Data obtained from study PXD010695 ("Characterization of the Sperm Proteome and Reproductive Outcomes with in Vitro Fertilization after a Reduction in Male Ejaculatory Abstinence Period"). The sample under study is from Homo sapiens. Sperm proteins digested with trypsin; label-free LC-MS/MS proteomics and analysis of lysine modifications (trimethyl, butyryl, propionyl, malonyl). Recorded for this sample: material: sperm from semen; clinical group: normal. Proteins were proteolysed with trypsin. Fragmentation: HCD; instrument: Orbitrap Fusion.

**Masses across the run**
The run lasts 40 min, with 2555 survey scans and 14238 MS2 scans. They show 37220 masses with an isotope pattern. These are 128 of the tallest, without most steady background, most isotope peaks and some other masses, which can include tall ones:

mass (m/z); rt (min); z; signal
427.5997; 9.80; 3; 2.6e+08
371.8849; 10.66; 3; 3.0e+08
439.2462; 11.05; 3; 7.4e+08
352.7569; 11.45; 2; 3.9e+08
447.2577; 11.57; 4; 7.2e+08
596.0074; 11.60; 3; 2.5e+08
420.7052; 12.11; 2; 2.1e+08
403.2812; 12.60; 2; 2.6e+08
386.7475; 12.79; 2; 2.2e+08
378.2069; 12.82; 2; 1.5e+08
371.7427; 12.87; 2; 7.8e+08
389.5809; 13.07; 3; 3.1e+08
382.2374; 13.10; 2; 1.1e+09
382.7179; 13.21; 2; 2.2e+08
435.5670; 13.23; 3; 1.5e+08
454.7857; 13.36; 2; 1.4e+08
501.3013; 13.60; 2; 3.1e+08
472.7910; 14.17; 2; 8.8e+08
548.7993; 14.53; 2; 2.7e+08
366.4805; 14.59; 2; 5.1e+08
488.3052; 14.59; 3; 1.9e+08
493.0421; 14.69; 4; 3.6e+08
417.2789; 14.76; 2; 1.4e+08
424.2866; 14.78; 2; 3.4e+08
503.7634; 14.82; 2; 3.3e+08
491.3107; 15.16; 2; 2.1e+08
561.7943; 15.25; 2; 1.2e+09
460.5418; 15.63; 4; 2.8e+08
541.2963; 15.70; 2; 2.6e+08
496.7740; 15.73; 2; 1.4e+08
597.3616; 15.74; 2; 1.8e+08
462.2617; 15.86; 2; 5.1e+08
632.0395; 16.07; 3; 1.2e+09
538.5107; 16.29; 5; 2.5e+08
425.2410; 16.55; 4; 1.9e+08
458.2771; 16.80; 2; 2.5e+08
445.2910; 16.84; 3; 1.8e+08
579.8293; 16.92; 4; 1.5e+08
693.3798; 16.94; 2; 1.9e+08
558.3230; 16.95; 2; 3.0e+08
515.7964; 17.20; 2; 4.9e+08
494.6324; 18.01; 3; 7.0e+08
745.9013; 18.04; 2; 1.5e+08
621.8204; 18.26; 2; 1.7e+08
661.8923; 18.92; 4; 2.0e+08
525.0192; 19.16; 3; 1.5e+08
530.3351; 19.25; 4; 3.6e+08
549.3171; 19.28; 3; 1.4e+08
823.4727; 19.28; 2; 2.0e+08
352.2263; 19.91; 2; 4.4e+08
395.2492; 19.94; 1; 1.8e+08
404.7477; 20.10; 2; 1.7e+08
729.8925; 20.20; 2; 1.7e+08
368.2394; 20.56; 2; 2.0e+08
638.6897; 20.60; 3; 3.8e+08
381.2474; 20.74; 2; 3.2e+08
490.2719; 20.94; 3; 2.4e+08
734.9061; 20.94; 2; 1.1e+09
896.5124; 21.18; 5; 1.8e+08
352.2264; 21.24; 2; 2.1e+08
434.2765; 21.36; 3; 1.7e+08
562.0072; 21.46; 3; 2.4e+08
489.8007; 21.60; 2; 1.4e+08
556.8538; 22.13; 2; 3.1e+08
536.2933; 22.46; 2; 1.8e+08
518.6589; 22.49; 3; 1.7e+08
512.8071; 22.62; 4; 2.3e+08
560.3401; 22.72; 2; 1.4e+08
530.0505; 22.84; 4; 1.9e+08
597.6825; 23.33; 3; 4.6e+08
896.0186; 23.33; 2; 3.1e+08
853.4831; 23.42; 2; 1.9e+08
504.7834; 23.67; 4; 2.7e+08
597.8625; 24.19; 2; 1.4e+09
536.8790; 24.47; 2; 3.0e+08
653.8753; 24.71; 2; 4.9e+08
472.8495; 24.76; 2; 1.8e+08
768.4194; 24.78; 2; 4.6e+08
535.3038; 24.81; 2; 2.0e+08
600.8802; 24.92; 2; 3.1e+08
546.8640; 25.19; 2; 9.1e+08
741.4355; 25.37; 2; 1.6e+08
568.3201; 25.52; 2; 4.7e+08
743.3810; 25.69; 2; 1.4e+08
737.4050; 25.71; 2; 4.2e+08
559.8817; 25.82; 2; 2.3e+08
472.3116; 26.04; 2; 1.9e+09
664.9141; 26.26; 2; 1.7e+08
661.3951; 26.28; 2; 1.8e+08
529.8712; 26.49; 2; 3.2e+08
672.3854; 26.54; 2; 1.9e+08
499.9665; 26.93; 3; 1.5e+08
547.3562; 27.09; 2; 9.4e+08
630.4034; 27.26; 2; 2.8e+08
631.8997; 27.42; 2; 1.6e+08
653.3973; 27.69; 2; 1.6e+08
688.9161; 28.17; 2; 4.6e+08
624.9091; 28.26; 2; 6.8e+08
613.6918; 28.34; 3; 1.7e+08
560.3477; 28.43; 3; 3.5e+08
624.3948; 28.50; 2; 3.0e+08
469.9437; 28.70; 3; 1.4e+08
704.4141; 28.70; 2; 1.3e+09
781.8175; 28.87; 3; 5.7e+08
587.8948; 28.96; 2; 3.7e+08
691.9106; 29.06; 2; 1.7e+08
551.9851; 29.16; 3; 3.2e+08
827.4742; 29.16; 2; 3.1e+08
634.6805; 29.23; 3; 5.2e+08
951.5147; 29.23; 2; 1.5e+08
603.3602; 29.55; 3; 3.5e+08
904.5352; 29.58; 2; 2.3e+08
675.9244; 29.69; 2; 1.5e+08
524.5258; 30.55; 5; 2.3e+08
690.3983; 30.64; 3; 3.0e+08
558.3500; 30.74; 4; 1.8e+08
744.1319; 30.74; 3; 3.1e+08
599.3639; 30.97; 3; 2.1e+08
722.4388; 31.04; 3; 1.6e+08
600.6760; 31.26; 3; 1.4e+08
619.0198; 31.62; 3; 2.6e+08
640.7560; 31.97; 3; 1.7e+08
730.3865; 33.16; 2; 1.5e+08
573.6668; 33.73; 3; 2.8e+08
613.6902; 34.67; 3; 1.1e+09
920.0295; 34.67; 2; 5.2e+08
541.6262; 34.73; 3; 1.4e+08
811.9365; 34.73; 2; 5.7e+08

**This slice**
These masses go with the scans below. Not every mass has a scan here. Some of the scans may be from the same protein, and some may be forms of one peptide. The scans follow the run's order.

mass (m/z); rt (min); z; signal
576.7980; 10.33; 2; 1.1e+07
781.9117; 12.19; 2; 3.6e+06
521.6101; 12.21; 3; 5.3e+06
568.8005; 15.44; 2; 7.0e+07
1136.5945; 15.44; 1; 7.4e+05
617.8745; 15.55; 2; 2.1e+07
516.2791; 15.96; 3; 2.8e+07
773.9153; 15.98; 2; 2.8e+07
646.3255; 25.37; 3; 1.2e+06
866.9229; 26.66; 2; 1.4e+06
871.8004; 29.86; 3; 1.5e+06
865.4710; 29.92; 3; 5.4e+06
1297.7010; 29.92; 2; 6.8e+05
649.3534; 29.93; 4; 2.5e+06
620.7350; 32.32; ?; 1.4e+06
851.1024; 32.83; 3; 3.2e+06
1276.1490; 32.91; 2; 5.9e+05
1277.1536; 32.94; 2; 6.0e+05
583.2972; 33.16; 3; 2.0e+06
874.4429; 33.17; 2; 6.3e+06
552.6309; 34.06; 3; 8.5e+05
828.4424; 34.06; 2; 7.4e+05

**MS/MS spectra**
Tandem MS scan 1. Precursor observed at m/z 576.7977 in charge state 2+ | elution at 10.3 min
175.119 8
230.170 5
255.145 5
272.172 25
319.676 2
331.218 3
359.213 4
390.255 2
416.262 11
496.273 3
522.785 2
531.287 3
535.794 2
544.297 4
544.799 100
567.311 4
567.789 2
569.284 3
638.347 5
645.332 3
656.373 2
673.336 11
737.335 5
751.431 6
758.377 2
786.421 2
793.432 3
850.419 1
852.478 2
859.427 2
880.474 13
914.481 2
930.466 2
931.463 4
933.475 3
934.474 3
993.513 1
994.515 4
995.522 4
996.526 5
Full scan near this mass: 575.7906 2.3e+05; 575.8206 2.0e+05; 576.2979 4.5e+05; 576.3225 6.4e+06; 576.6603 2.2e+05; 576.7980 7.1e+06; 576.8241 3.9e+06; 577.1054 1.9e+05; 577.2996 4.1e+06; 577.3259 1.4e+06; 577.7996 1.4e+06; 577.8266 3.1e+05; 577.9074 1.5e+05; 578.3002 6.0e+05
Fragment assignments: p-64(2+) = 544.799 | b5-64 = 673.336 | y3 = 416.262 | y1 = 175.119 | b5 = 737.335 | cleaved tag = 230.170 | b1 = 331.218 | y4 = 531.287 | a2 = 390.255 | b6-64 = 786.421 | b7-64 = 914.481 | y7-64 = 758.377 | p-18(2+) = 567.789 | b6 = 850.419
Best match: (+229.16)-TSM(+15.99)GDLQR (good, 90%)
Protein: Golgi-associated RAB2 interactor protein 3 (GARIN3, Q8TC56)
Further peaks fit a co-eluting peptide: (+229.16)-EHAALEPR (2+, m/z 576.32): y2 = 272.172 | b2 = 496.273 | b3 = 567.311 | b4 = 638.347 | y6 = 656.373 | b5 = 751.431 | y7 = 793.432 | b6 = 880.474

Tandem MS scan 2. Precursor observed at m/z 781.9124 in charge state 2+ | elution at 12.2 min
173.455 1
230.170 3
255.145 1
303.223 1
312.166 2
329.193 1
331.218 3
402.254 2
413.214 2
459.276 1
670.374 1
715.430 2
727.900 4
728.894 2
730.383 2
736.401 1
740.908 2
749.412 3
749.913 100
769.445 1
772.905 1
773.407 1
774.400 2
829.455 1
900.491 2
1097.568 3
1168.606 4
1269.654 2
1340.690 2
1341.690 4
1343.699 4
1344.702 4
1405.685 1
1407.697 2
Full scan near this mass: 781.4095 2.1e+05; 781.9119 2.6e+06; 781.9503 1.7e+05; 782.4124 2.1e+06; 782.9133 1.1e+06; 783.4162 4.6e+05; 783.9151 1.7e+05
Fragment assignments: p-64(2+) = 749.913 | y14-64 = 1168.606 | y13-64 = 1097.568 | cleaved tag = 230.170 | b1 = 331.218 | b2 = 402.254 | y10 = 900.491 | y8 = 730.383 | y4-17 = 413.214 | y3-17 = 312.166 | y2-17 = 255.145 | y9 = 829.455 | p-18(2+) iso1 = 773.407 | a1 = 303.223 | b7-64 = 769.445 | b3 = 459.276 | p-18(2+) = 772.905 | b6-64 = 670.374 | y3 = 329.193
Best match: (+229.16)-TAGGM(+15.99)AVAGTATGPR (good, 90%)
Protein: Golgi-associated RAB2 interactor protein 3 (GARIN3, Q8TC56)

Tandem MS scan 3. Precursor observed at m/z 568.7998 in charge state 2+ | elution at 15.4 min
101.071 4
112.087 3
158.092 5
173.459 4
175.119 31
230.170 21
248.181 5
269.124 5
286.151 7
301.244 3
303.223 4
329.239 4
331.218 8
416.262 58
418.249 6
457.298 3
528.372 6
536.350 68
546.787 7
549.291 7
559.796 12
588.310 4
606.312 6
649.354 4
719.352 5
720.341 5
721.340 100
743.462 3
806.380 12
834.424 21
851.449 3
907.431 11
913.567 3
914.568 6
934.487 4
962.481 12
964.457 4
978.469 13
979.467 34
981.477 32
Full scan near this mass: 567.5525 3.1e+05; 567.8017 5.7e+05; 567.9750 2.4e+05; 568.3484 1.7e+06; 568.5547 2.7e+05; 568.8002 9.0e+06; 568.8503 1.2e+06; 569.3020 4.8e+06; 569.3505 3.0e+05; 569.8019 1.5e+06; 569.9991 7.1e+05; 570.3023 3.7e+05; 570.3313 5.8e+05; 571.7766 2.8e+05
Compared with scan 1, the neutral mass is about 16.00 Da lighter. Recurring here: scan 1's b1, y1 and y3. Shifted by that mass: scan 1's b5 to 721.340, b6 to 834.424.
Fragment assignments: b5 = 721.340 | y3 = 416.262 | y1 = 175.119 | b6 = 834.424 | cleaved tag = 230.170 | y7 = 806.380 | b7 = 962.481 | p-18(2+) = 559.796 | b1 = 331.218 | y2-17 = 286.151 | b3 = 549.291 | b4 = 606.312 | b2 = 418.249 | y1-17 = 158.092 | y6 = 719.352 | y5 = 588.310 | a7 = 934.487 | a1 = 303.223 | immonium Q = 101.071 | immonium R-17 = 112.087
Best match: (+229.16)-TSMGDLQR (firm, 99%)
Protein: Golgi-associated RAB2 interactor protein 3 (GARIN3, Q8TC56)

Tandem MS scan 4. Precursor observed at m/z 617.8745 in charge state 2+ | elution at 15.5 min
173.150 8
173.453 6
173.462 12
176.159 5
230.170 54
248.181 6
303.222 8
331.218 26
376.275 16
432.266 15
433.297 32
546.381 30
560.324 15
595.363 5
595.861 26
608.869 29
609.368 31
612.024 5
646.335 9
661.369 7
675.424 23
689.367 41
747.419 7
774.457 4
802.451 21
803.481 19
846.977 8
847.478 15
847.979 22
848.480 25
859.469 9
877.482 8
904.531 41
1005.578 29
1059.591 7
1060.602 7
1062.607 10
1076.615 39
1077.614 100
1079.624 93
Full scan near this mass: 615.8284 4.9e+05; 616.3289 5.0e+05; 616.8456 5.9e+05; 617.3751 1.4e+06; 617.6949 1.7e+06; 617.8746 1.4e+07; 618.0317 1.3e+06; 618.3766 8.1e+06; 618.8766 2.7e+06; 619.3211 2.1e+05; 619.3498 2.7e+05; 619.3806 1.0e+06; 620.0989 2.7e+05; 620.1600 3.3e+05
Fragment assignments: cleaved tag = 230.170 | b4 = 689.367 | y6 = 904.531 | y2 = 433.297 | p-18(2+) iso1 = 609.368 | y3 = 546.381 | p-18(2+) = 608.869 | b1 = 331.218 | y4 = 675.424 | b5 = 802.451 | y5 = 803.481 | y1 = 376.275 | b3 = 560.324 | b2 = 432.266 | b6 = 859.469 | a1 = 303.222 | a4 = 661.369 | a5 = 774.457
Best match: (+229.16)-TTQELGK(+229.16) (firm, 99%)
Protein: Golgi-associated RAB2 interactor protein 3 (GARIN3, Q8TC56)

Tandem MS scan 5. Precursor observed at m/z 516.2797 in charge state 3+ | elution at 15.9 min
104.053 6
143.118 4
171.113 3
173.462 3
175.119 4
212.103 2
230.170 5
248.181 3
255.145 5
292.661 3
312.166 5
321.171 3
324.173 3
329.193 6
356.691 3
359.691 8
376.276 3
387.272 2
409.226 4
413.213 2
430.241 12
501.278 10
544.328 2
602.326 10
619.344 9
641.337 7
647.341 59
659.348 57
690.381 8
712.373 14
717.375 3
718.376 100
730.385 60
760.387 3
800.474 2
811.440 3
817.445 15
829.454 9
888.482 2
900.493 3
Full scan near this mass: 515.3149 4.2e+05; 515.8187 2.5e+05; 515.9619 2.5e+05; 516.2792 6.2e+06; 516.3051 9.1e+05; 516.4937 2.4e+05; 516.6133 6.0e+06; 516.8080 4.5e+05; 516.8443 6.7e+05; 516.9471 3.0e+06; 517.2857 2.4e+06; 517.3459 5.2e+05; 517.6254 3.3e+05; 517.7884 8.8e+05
Against scan 2, the neutral mass is about 15.99 Da lighter. Recurring here: scan 2's y3, y8, y9 and y10.
Fragment assignments: b6 = 718.376 | y8 = 730.385 | b5 = 647.341 | y7 = 659.348 | b7 = 817.445 | y8-18 = 712.373 | y4 = 430.241 | y6 = 602.326 | y5 = 501.278 | y9 = 829.454 | a5 = 619.344 | a6 = 690.381 | y7-18 = 641.337 | y3 = 329.193 | immonium M = 104.053 | cleaved tag = 230.170 | y3-17 = 312.166 | y2-17 = 255.145 | y1 = 175.119 | internal-AV-28 = 143.118 | y6-18(2+) = 292.661 | internal-AV = 171.113 | y9-18 = 811.440 | y10 = 900.493 | y8-18(2+) = 356.691 | y7-18(2+) = 321.171 | b8 = 888.482 | y4-17 = 413.213
Best match: (+229.16)-TAGGMAVAGTATGPR (firm, 99%)
Protein: Golgi-associated RAB2 interactor protein 3 (GARIN3, Q8TC56)

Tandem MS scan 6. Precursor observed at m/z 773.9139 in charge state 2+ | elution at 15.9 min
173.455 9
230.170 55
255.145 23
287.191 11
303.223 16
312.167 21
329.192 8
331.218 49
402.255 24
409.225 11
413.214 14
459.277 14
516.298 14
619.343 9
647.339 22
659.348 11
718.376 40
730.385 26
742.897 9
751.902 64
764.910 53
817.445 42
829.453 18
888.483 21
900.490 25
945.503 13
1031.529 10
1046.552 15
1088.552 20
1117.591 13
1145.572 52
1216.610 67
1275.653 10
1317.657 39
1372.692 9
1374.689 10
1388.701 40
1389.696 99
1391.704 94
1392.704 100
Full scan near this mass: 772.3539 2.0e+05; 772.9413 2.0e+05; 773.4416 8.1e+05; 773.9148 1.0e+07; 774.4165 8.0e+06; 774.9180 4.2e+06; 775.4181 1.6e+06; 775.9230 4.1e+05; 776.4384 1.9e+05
The same neutral mass as scan 5, at another charge and at about the same time. Recurring here: that scan's b6, b7, b8, y3, y7, y8, y9 and y10.
Fragment assignments: y14 = 1216.610 | cleaved tag = 230.170 | p-18(2+) = 764.910 | y13 = 1145.572 | b1 = 331.218 | b7 = 817.445 | b6 = 718.376 | y8 = 730.385 | y10 = 900.490 | b2 = 402.255 | y2-17 = 255.145 | b5 = 647.339 | y3-17 = 312.167 | b8 = 888.483 | y12 = 1088.552 | y9 = 829.453 | a1 = 303.223 | b10 = 1046.552 | b4 = 516.298 | b3 = 459.277 | y4-17 = 413.214 | b11 = 1117.591 | b9 = 945.503 | y7 = 659.348 | y11 = 1031.529 | b13 = 1275.653 | a5 = 619.343 | y3 = 329.192
Best match: (+229.16)-TAGGMAVAGTATGPR (firm, 99%)
Protein: Golgi-associated RAB2 interactor protein 3 (GARIN3, Q8TC56)

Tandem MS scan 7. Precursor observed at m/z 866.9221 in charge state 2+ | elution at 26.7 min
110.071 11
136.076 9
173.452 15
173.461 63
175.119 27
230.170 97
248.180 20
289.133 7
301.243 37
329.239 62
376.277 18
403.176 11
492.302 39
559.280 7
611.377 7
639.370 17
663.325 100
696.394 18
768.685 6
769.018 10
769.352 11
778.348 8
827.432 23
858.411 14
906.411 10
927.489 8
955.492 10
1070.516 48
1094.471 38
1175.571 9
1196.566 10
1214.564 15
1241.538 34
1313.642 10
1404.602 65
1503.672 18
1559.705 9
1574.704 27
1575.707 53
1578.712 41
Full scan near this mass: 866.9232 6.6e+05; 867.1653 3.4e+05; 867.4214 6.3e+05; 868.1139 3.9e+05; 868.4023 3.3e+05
Fragment assignments: y6 = 663.325 | cleaved tag = 230.170 | y12 = 1404.602 | b1 = 329.239 | b7 = 1070.516 | b2 = 492.302 | y10 = 1094.471 | a1 = 301.243 | y11 = 1241.538 | y1 = 175.119 | b5 = 827.432 | b4 = 696.394 | b3 = 639.370 | b9 = 1214.564 | p-17(2+) = 858.411 | y3-17 = 403.176 | y8 = 906.411 | b6 = 955.492 | b10 = 1313.642 | b9-18 = 1196.566 | immonium Y = 136.076 | y7 = 778.348 | y2-17 = 289.133 | a3 = 611.377
Best match: (+229.16)-VYFGMQDGSVNMR (firm, 99%)
Protein: Ribose-5-phosphate isomerase (RPIA, P49247)

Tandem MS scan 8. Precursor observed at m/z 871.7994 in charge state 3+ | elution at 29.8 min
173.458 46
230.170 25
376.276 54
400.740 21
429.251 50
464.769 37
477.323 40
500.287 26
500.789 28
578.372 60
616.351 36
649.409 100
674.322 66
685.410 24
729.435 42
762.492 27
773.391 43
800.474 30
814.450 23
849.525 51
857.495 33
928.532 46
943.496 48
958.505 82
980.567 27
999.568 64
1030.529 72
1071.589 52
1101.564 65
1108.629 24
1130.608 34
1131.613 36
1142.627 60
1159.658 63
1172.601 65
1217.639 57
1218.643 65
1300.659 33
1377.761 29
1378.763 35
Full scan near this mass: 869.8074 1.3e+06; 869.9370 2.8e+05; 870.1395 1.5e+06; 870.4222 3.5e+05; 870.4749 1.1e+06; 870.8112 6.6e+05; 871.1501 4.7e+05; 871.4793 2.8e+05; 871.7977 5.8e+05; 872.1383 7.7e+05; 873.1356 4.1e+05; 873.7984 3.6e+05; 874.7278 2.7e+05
Fragment assignments: y4 = 649.409 | b11 iso1 = 1218.643 | b9 = 999.568 | y3 = 578.372 | b11 = 1217.639 | y1 = 376.276 | y6 = 849.525 | b8 = 928.532 | b5 = 729.435 | y2 = 477.323 | b4 = 616.351 | b10 iso1 = 1131.613 | b10 = 1130.608 | b7 = 857.495 | b6 = 800.474 | y5 = 762.492 | y7 = 980.567 | cleaved tag = 230.170 | y9 = 1108.629
Best match: (+229.16)-TDVAIAGAAMSP(+15.99)ATGAMSIATTK(+229.16) isolated at M+3 (fair, 65%) / (+229.16)-TDVAIAGAAM(+15.99)SPATGAMSIATTK(+229.16) isolated at M+3 (speculative, 15%) / (+229.16)-TDVAIAGAAMSPATGAM(+15.99)SIATTK(+229.16) isolated at M+3 (speculative, 5%)
Same sequence; the site is what is uncertain.
Protein: Golgi-associated RAB2 interactor protein 3 (GARIN3, Q8TC56)

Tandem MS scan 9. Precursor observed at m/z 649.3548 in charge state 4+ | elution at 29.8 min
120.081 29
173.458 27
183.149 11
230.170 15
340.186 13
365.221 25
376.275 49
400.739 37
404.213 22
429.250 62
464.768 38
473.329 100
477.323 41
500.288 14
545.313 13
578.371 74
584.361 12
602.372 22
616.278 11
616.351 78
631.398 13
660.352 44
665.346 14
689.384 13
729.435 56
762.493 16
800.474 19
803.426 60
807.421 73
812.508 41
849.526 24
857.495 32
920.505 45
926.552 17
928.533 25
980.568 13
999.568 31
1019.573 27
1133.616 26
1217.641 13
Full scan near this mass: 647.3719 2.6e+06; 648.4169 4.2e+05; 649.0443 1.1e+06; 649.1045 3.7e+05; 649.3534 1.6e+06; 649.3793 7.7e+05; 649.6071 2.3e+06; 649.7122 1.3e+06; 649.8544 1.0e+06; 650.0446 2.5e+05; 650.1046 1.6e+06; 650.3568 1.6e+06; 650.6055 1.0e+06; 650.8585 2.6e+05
Fragment assignments: b4 = 616.351 | y3 = 578.371 | b5 = 729.435 | y1 = 376.275 | y2 = 477.323 | b7 = 857.495 | b9 = 999.568 | b8 = 928.533 | y6 = 849.526 | b6 = 800.474 | y5 = 762.493 | cleaved tag = 230.170 | y4-18 = 631.398 | b3 = 545.313 | y7 = 980.568 | y12(2+) = 689.384 | b11 = 1217.641
Best match: (+229.16)-TDVAIAGAAMSPATGAMSIATTK(+229.16) (firm, 99%)
Protein: Golgi-associated RAB2 interactor protein 3 (GARIN3, Q8TC56)

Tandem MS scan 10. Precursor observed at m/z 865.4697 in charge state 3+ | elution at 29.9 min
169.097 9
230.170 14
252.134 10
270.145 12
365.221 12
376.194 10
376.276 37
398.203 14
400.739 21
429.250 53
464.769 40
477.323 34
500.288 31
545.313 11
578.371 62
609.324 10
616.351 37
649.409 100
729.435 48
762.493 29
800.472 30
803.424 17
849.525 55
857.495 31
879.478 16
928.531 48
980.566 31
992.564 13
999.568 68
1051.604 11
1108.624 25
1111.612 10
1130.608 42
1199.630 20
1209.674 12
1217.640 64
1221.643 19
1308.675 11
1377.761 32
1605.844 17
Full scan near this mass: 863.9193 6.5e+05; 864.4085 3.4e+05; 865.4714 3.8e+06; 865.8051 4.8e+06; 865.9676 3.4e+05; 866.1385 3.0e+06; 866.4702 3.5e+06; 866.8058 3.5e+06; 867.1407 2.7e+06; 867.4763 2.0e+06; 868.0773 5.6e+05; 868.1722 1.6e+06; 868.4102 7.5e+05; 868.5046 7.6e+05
Same neutral mass as scan 9, at another charge and at about the same time. Recurring here: scan 9's b9, b11, y1, y2, y3, y5, y6 and y7.
Fragment assignments: y4 = 649.409 | b9 = 999.568 | b11 = 1217.640 | y3 = 578.371 | y6 = 849.525 | b8 = 928.531 | b5 = 729.435 | b10 = 1130.608 | b4 = 616.351 | y1 = 376.276 | y2 = 477.323 | y12 = 1377.761 | y7 = 980.566 | b7 = 857.495 | b6 = 800.472 | y5 = 762.493 | y9 = 1108.624 | b11-18 = 1199.630 | internal-PATGA = 398.203 | cleaved tag = 230.170 | internal-PAT = 270.145 | y10 = 1209.674 | y8 = 1051.604 | b3 = 545.313 | internal-PAT-18 = 252.134 | internal-PA = 169.097
Best match: (+229.16)-TDVAIAGAAMSPATGAMSIATTK(+229.16) (firm, 99%)
Protein: Golgi-associated RAB2 interactor protein 3 (GARIN3, Q8TC56)

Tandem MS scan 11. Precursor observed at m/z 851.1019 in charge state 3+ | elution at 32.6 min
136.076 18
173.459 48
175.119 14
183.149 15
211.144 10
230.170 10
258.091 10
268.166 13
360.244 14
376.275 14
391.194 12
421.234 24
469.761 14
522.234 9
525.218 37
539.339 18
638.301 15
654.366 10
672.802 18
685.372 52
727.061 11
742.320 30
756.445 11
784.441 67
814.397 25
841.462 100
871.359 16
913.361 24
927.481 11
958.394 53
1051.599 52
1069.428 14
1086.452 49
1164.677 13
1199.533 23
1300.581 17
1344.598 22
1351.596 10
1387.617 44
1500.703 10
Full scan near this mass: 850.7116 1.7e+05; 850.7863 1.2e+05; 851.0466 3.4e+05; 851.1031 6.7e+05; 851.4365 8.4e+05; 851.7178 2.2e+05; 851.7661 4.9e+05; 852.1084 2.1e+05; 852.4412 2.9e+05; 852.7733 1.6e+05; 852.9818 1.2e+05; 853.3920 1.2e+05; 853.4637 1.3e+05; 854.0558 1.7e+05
Fragment assignments: b7 = 841.462 | b6 = 784.441 | y8 = 958.394 | b5 = 685.372 | b9 = 1051.599 | y9 = 1086.452 | y12 = 1387.617 | y6 = 742.320 | y10 = 1199.533 | immonium Y = 136.076 | y11 = 1300.581 | y7 = 871.359 | internal-PL-28 = 183.149 | y9-17 = 1069.428 | y1 = 175.119 | b10 = 1164.677 | internal-PAV = 268.166 | y3 = 391.194 | a6 = 756.445 | cleaved tag = 230.170 | y13 = 1500.703 | internal-PL = 211.144 | y4 = 522.234
Best match: (+229.16)-TEGPAVGPLISTLQSEGYMSER (firm, 99%)
Protein: Golgi-associated RAB2 interactor protein 3 (GARIN3, Q8TC56)

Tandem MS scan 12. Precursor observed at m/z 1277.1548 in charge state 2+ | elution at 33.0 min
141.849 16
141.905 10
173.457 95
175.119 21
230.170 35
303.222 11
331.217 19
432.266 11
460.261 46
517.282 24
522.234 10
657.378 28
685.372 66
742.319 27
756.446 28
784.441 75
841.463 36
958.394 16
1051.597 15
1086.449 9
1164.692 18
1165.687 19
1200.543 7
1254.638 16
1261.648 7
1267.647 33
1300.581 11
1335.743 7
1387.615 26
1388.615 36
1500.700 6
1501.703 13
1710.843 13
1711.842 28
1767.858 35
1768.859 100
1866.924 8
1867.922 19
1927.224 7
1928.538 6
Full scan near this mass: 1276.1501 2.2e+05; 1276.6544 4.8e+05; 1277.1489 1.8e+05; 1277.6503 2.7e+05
Fragment assignments: y16 iso1 = 1768.859 | b6 = 784.441 | b5 = 685.372 | b2 = 460.261 | b7 = 841.463 | y12 iso1 = 1388.615 | y16 = 1767.858 | cleaved tag = 230.170 | p-17(2+) = 1267.647 | a6 = 756.446 | a5 = 657.378 | y15 iso1 = 1711.842 | y6 = 742.319 | y12 = 1387.615 | b3 = 517.282 | y1 = 175.119 | b1 = 331.217 | y17 iso1 = 1867.922 | b10 iso1 = 1165.687 | b10 = 1164.692 | y8 = 958.394 | b9 = 1051.597 | y13 iso1 = 1501.703 | y15 = 1710.843 | y11 = 1300.581 | a2 = 432.266 | a1 = 303.222 | y4 = 522.234 | y9 = 1086.449 | y17 = 1866.924 | y13 = 1500.700
Best match: (+229.16)-TEGPAVGPLISTLQSEGYMSER isolated at M+2 (firm, 99%)
Protein: Golgi-associated RAB2 interactor protein 3 (GARIN3, Q8TC56)

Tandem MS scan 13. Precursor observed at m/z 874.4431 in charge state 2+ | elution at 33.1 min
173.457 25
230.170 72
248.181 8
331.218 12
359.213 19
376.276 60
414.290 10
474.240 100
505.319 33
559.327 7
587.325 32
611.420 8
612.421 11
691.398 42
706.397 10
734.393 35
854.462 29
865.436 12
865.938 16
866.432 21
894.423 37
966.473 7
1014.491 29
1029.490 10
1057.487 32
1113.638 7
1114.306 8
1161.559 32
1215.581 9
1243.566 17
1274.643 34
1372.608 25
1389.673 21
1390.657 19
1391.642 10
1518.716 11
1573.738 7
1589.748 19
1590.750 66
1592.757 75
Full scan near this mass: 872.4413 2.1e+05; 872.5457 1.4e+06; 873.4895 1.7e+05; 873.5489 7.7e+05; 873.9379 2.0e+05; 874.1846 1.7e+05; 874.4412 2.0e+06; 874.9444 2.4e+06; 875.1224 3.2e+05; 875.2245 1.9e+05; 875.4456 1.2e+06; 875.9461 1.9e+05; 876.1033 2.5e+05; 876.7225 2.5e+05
Fragment assignments: b2 = 474.240 | cleaved tag = 230.170 | y1 = 376.276 | y3 = 691.398 | b5 = 894.423 | b4 = 734.393 | y7 = 1274.643 | y2 = 505.319 | y6 = 1161.559 | b3 = 587.325 | b6 = 1057.487 | y4 = 854.462 | y5 = 1014.491 | b8 = 1372.608 | a5 = 866.432 | y8 = 1389.673 | b1 = 359.213 | b7 = 1243.566 | p-18(2+) iso1 = 865.938 | p-18(2+) = 865.436 | a1 = 331.218 | a6 = 1029.490 | a4 = 706.397 | a3 = 559.327
Best match: (+229.16)-EDLFC(+57.02)YWEK(+229.16) (firm, 99%)
Protein: Golgi-associated RAB2 interactor protein 3 (GARIN3, Q8TC56)

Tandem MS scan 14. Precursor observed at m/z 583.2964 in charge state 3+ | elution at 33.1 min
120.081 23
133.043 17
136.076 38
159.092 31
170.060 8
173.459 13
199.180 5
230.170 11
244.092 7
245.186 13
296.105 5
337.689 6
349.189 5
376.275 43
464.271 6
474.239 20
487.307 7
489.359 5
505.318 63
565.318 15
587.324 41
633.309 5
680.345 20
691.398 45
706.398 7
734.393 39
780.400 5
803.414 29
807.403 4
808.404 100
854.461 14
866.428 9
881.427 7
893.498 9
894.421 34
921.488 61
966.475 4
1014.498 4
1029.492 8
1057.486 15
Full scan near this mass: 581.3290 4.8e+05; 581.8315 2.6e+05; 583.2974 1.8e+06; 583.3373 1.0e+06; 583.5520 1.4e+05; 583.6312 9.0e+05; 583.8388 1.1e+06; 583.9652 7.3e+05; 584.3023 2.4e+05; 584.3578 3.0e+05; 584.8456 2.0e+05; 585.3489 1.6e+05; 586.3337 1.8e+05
Same neutral mass as scan 13, at another charge and at about the same time. Shared peaks include scan 13's b4, b5, b6, y1, y2, y3, y4 and y5.
Fragment assignments: y2 = 505.318 | y3 = 691.398 | y1 = 376.275 | b3 = 587.324 | b4 = 734.393 | immonium Y = 136.076 | b5 = 894.421 | immonium W = 159.092 | immonium F = 120.081 | b2 = 474.239 | immonium C(cam) = 133.043 | b6 = 1057.486 | y4 = 854.461 | cleaved tag = 230.170 | a5 = 866.428 | a6 = 1029.492 | y2-18 = 487.307 | a4 = 706.398 | y3-17(2+) = 337.689 | y5 = 1014.498
Best match: (+229.16)-EDLFC(+57.02)YWEK(+229.16) (firm, 99%)
Protein: Golgi-associated RAB2 interactor protein 3 (GARIN3, Q8TC56)

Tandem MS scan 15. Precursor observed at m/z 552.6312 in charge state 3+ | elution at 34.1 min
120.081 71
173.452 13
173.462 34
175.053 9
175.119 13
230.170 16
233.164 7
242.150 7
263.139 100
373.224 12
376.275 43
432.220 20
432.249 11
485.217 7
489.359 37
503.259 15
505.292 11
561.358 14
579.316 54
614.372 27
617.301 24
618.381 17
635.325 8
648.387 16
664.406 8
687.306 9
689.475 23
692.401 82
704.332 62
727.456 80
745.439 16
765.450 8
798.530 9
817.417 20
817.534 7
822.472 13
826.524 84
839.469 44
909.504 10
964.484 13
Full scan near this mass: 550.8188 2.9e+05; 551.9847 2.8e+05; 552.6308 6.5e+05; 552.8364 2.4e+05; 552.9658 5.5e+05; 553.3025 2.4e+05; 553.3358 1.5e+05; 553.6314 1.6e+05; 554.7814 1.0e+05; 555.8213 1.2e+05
Fragment assignments: b4 = 692.401 | immonium F = 120.081 | y7 = 704.332 | b3 = 579.316 | b5 = 839.469 | y6 = 617.301 | y8 = 817.417 | y4 = 432.220 | cleaved tag = 230.170 | y5 = 503.259 | y9 = 964.484 | y1 = 175.119 | b2 = 432.249 | y7-17 = 687.306 | a4 = 664.406
Best match: (+229.16)-AMFIFLSNAGAER (firm, 99%)
Protein: Torsin-1A (TOR1A, O14656)

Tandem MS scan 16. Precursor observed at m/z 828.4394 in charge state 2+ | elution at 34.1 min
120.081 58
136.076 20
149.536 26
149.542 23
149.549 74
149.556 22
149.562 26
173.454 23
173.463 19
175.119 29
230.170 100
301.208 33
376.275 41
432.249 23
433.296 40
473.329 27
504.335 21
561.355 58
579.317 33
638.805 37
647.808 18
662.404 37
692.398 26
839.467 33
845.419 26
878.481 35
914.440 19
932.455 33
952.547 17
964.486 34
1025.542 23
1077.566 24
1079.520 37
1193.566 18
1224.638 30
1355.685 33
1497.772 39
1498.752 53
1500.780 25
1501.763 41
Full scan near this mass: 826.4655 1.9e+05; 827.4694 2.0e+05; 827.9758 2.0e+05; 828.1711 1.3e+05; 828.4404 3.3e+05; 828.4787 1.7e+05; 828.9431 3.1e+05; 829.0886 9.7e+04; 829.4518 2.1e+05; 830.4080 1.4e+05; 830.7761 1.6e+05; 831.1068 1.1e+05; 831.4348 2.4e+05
The same neutral mass as scan 15, in a different charge state and at about the same time. Recurring here: scan 15's b2, b3, b4, b5, y1 and y9.
Fragment assignments: cleaved tag = 230.170 | immonium F = 120.081 | y9 = 964.486 | b5 = 839.467 | b3 = 579.317 | b1 = 301.208 | y12 = 1355.685 | y11 = 1224.638 | y1 = 175.119 | b4 = 692.398 | y10 = 1077.566 | b2 = 432.249 | b6 = 952.547
Best match: (+229.16)-AMFIFLSNAGAER (good, 90%)
Protein: Torsin-1A (TOR1A, O14656)

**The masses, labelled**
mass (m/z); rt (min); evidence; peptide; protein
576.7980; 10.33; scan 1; (+229.16)-TSM(+15.99)GDLQR; GARIN3
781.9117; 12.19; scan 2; (+229.16)-TAGGM(+15.99)AVAGTATGPR; GARIN3
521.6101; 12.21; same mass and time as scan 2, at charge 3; (+229.16)-TAGGM(+15.99)AVAGTATGPR; GARIN3
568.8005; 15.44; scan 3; (+229.16)-TSMGDLQR; GARIN3
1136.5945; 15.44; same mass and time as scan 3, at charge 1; (+229.16)-TSMGDLQR; GARIN3
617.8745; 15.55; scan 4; (+229.16)-TTQELGK(+229.16); GARIN3
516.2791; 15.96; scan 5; (+229.16)-TAGGMAVAGTATGPR; GARIN3
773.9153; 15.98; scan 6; (+229.16)-TAGGMAVAGTATGPR; GARIN3
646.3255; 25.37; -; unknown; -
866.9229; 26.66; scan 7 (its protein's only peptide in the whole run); (+229.16)-VYFGMQDGSVNMR; RPIA (rests on one peptide)
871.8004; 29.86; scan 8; (+229.16)-TDVAIAGAAMSP(+15.99)ATGAMSIATTK(+229.16) isolated at M+3 (site uncertain); GARIN3
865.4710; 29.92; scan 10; (+229.16)-TDVAIAGAAMSPATGAMSIATTK(+229.16); GARIN3
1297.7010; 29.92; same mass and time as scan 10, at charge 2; (+229.16)-TDVAIAGAAMSPATGAMSIATTK(+229.16); GARIN3
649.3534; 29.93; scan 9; (+229.16)-TDVAIAGAAMSPATGAMSIATTK(+229.16); GARIN3
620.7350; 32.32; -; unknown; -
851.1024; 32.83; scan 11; (+229.16)-TEGPAVGPLISTLQSEGYMSER; GARIN3
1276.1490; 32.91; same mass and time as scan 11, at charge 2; (+229.16)-TEGPAVGPLISTLQSEGYMSER; GARIN3
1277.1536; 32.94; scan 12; (+229.16)-TEGPAVGPLISTLQSEGYMSER isolated at M+2; GARIN3
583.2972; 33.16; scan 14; (+229.16)-EDLFC(+57.02)YWEK(+229.16); GARIN3
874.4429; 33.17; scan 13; (+229.16)-EDLFC(+57.02)YWEK(+229.16); GARIN3
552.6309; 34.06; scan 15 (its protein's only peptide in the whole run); (+229.16)-AMFIFLSNAGAER; TOR1A (rests on one peptide)
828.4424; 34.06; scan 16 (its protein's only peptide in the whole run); (+229.16)-AMFIFLSNAGAER; TOR1A (rests on one peptide)

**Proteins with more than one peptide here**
- Scans 1, 2, 3, 4, 5, 6, 8, 9, 10, 11, 12, 13 and 14: 6 peptides of Golgi-associated RAB2 interactor protein 3 (GARIN3, Q8TC56). These scans cover residues 23-30, 162-170, 265-302, 390-411 and 511-517 of its 605 residues.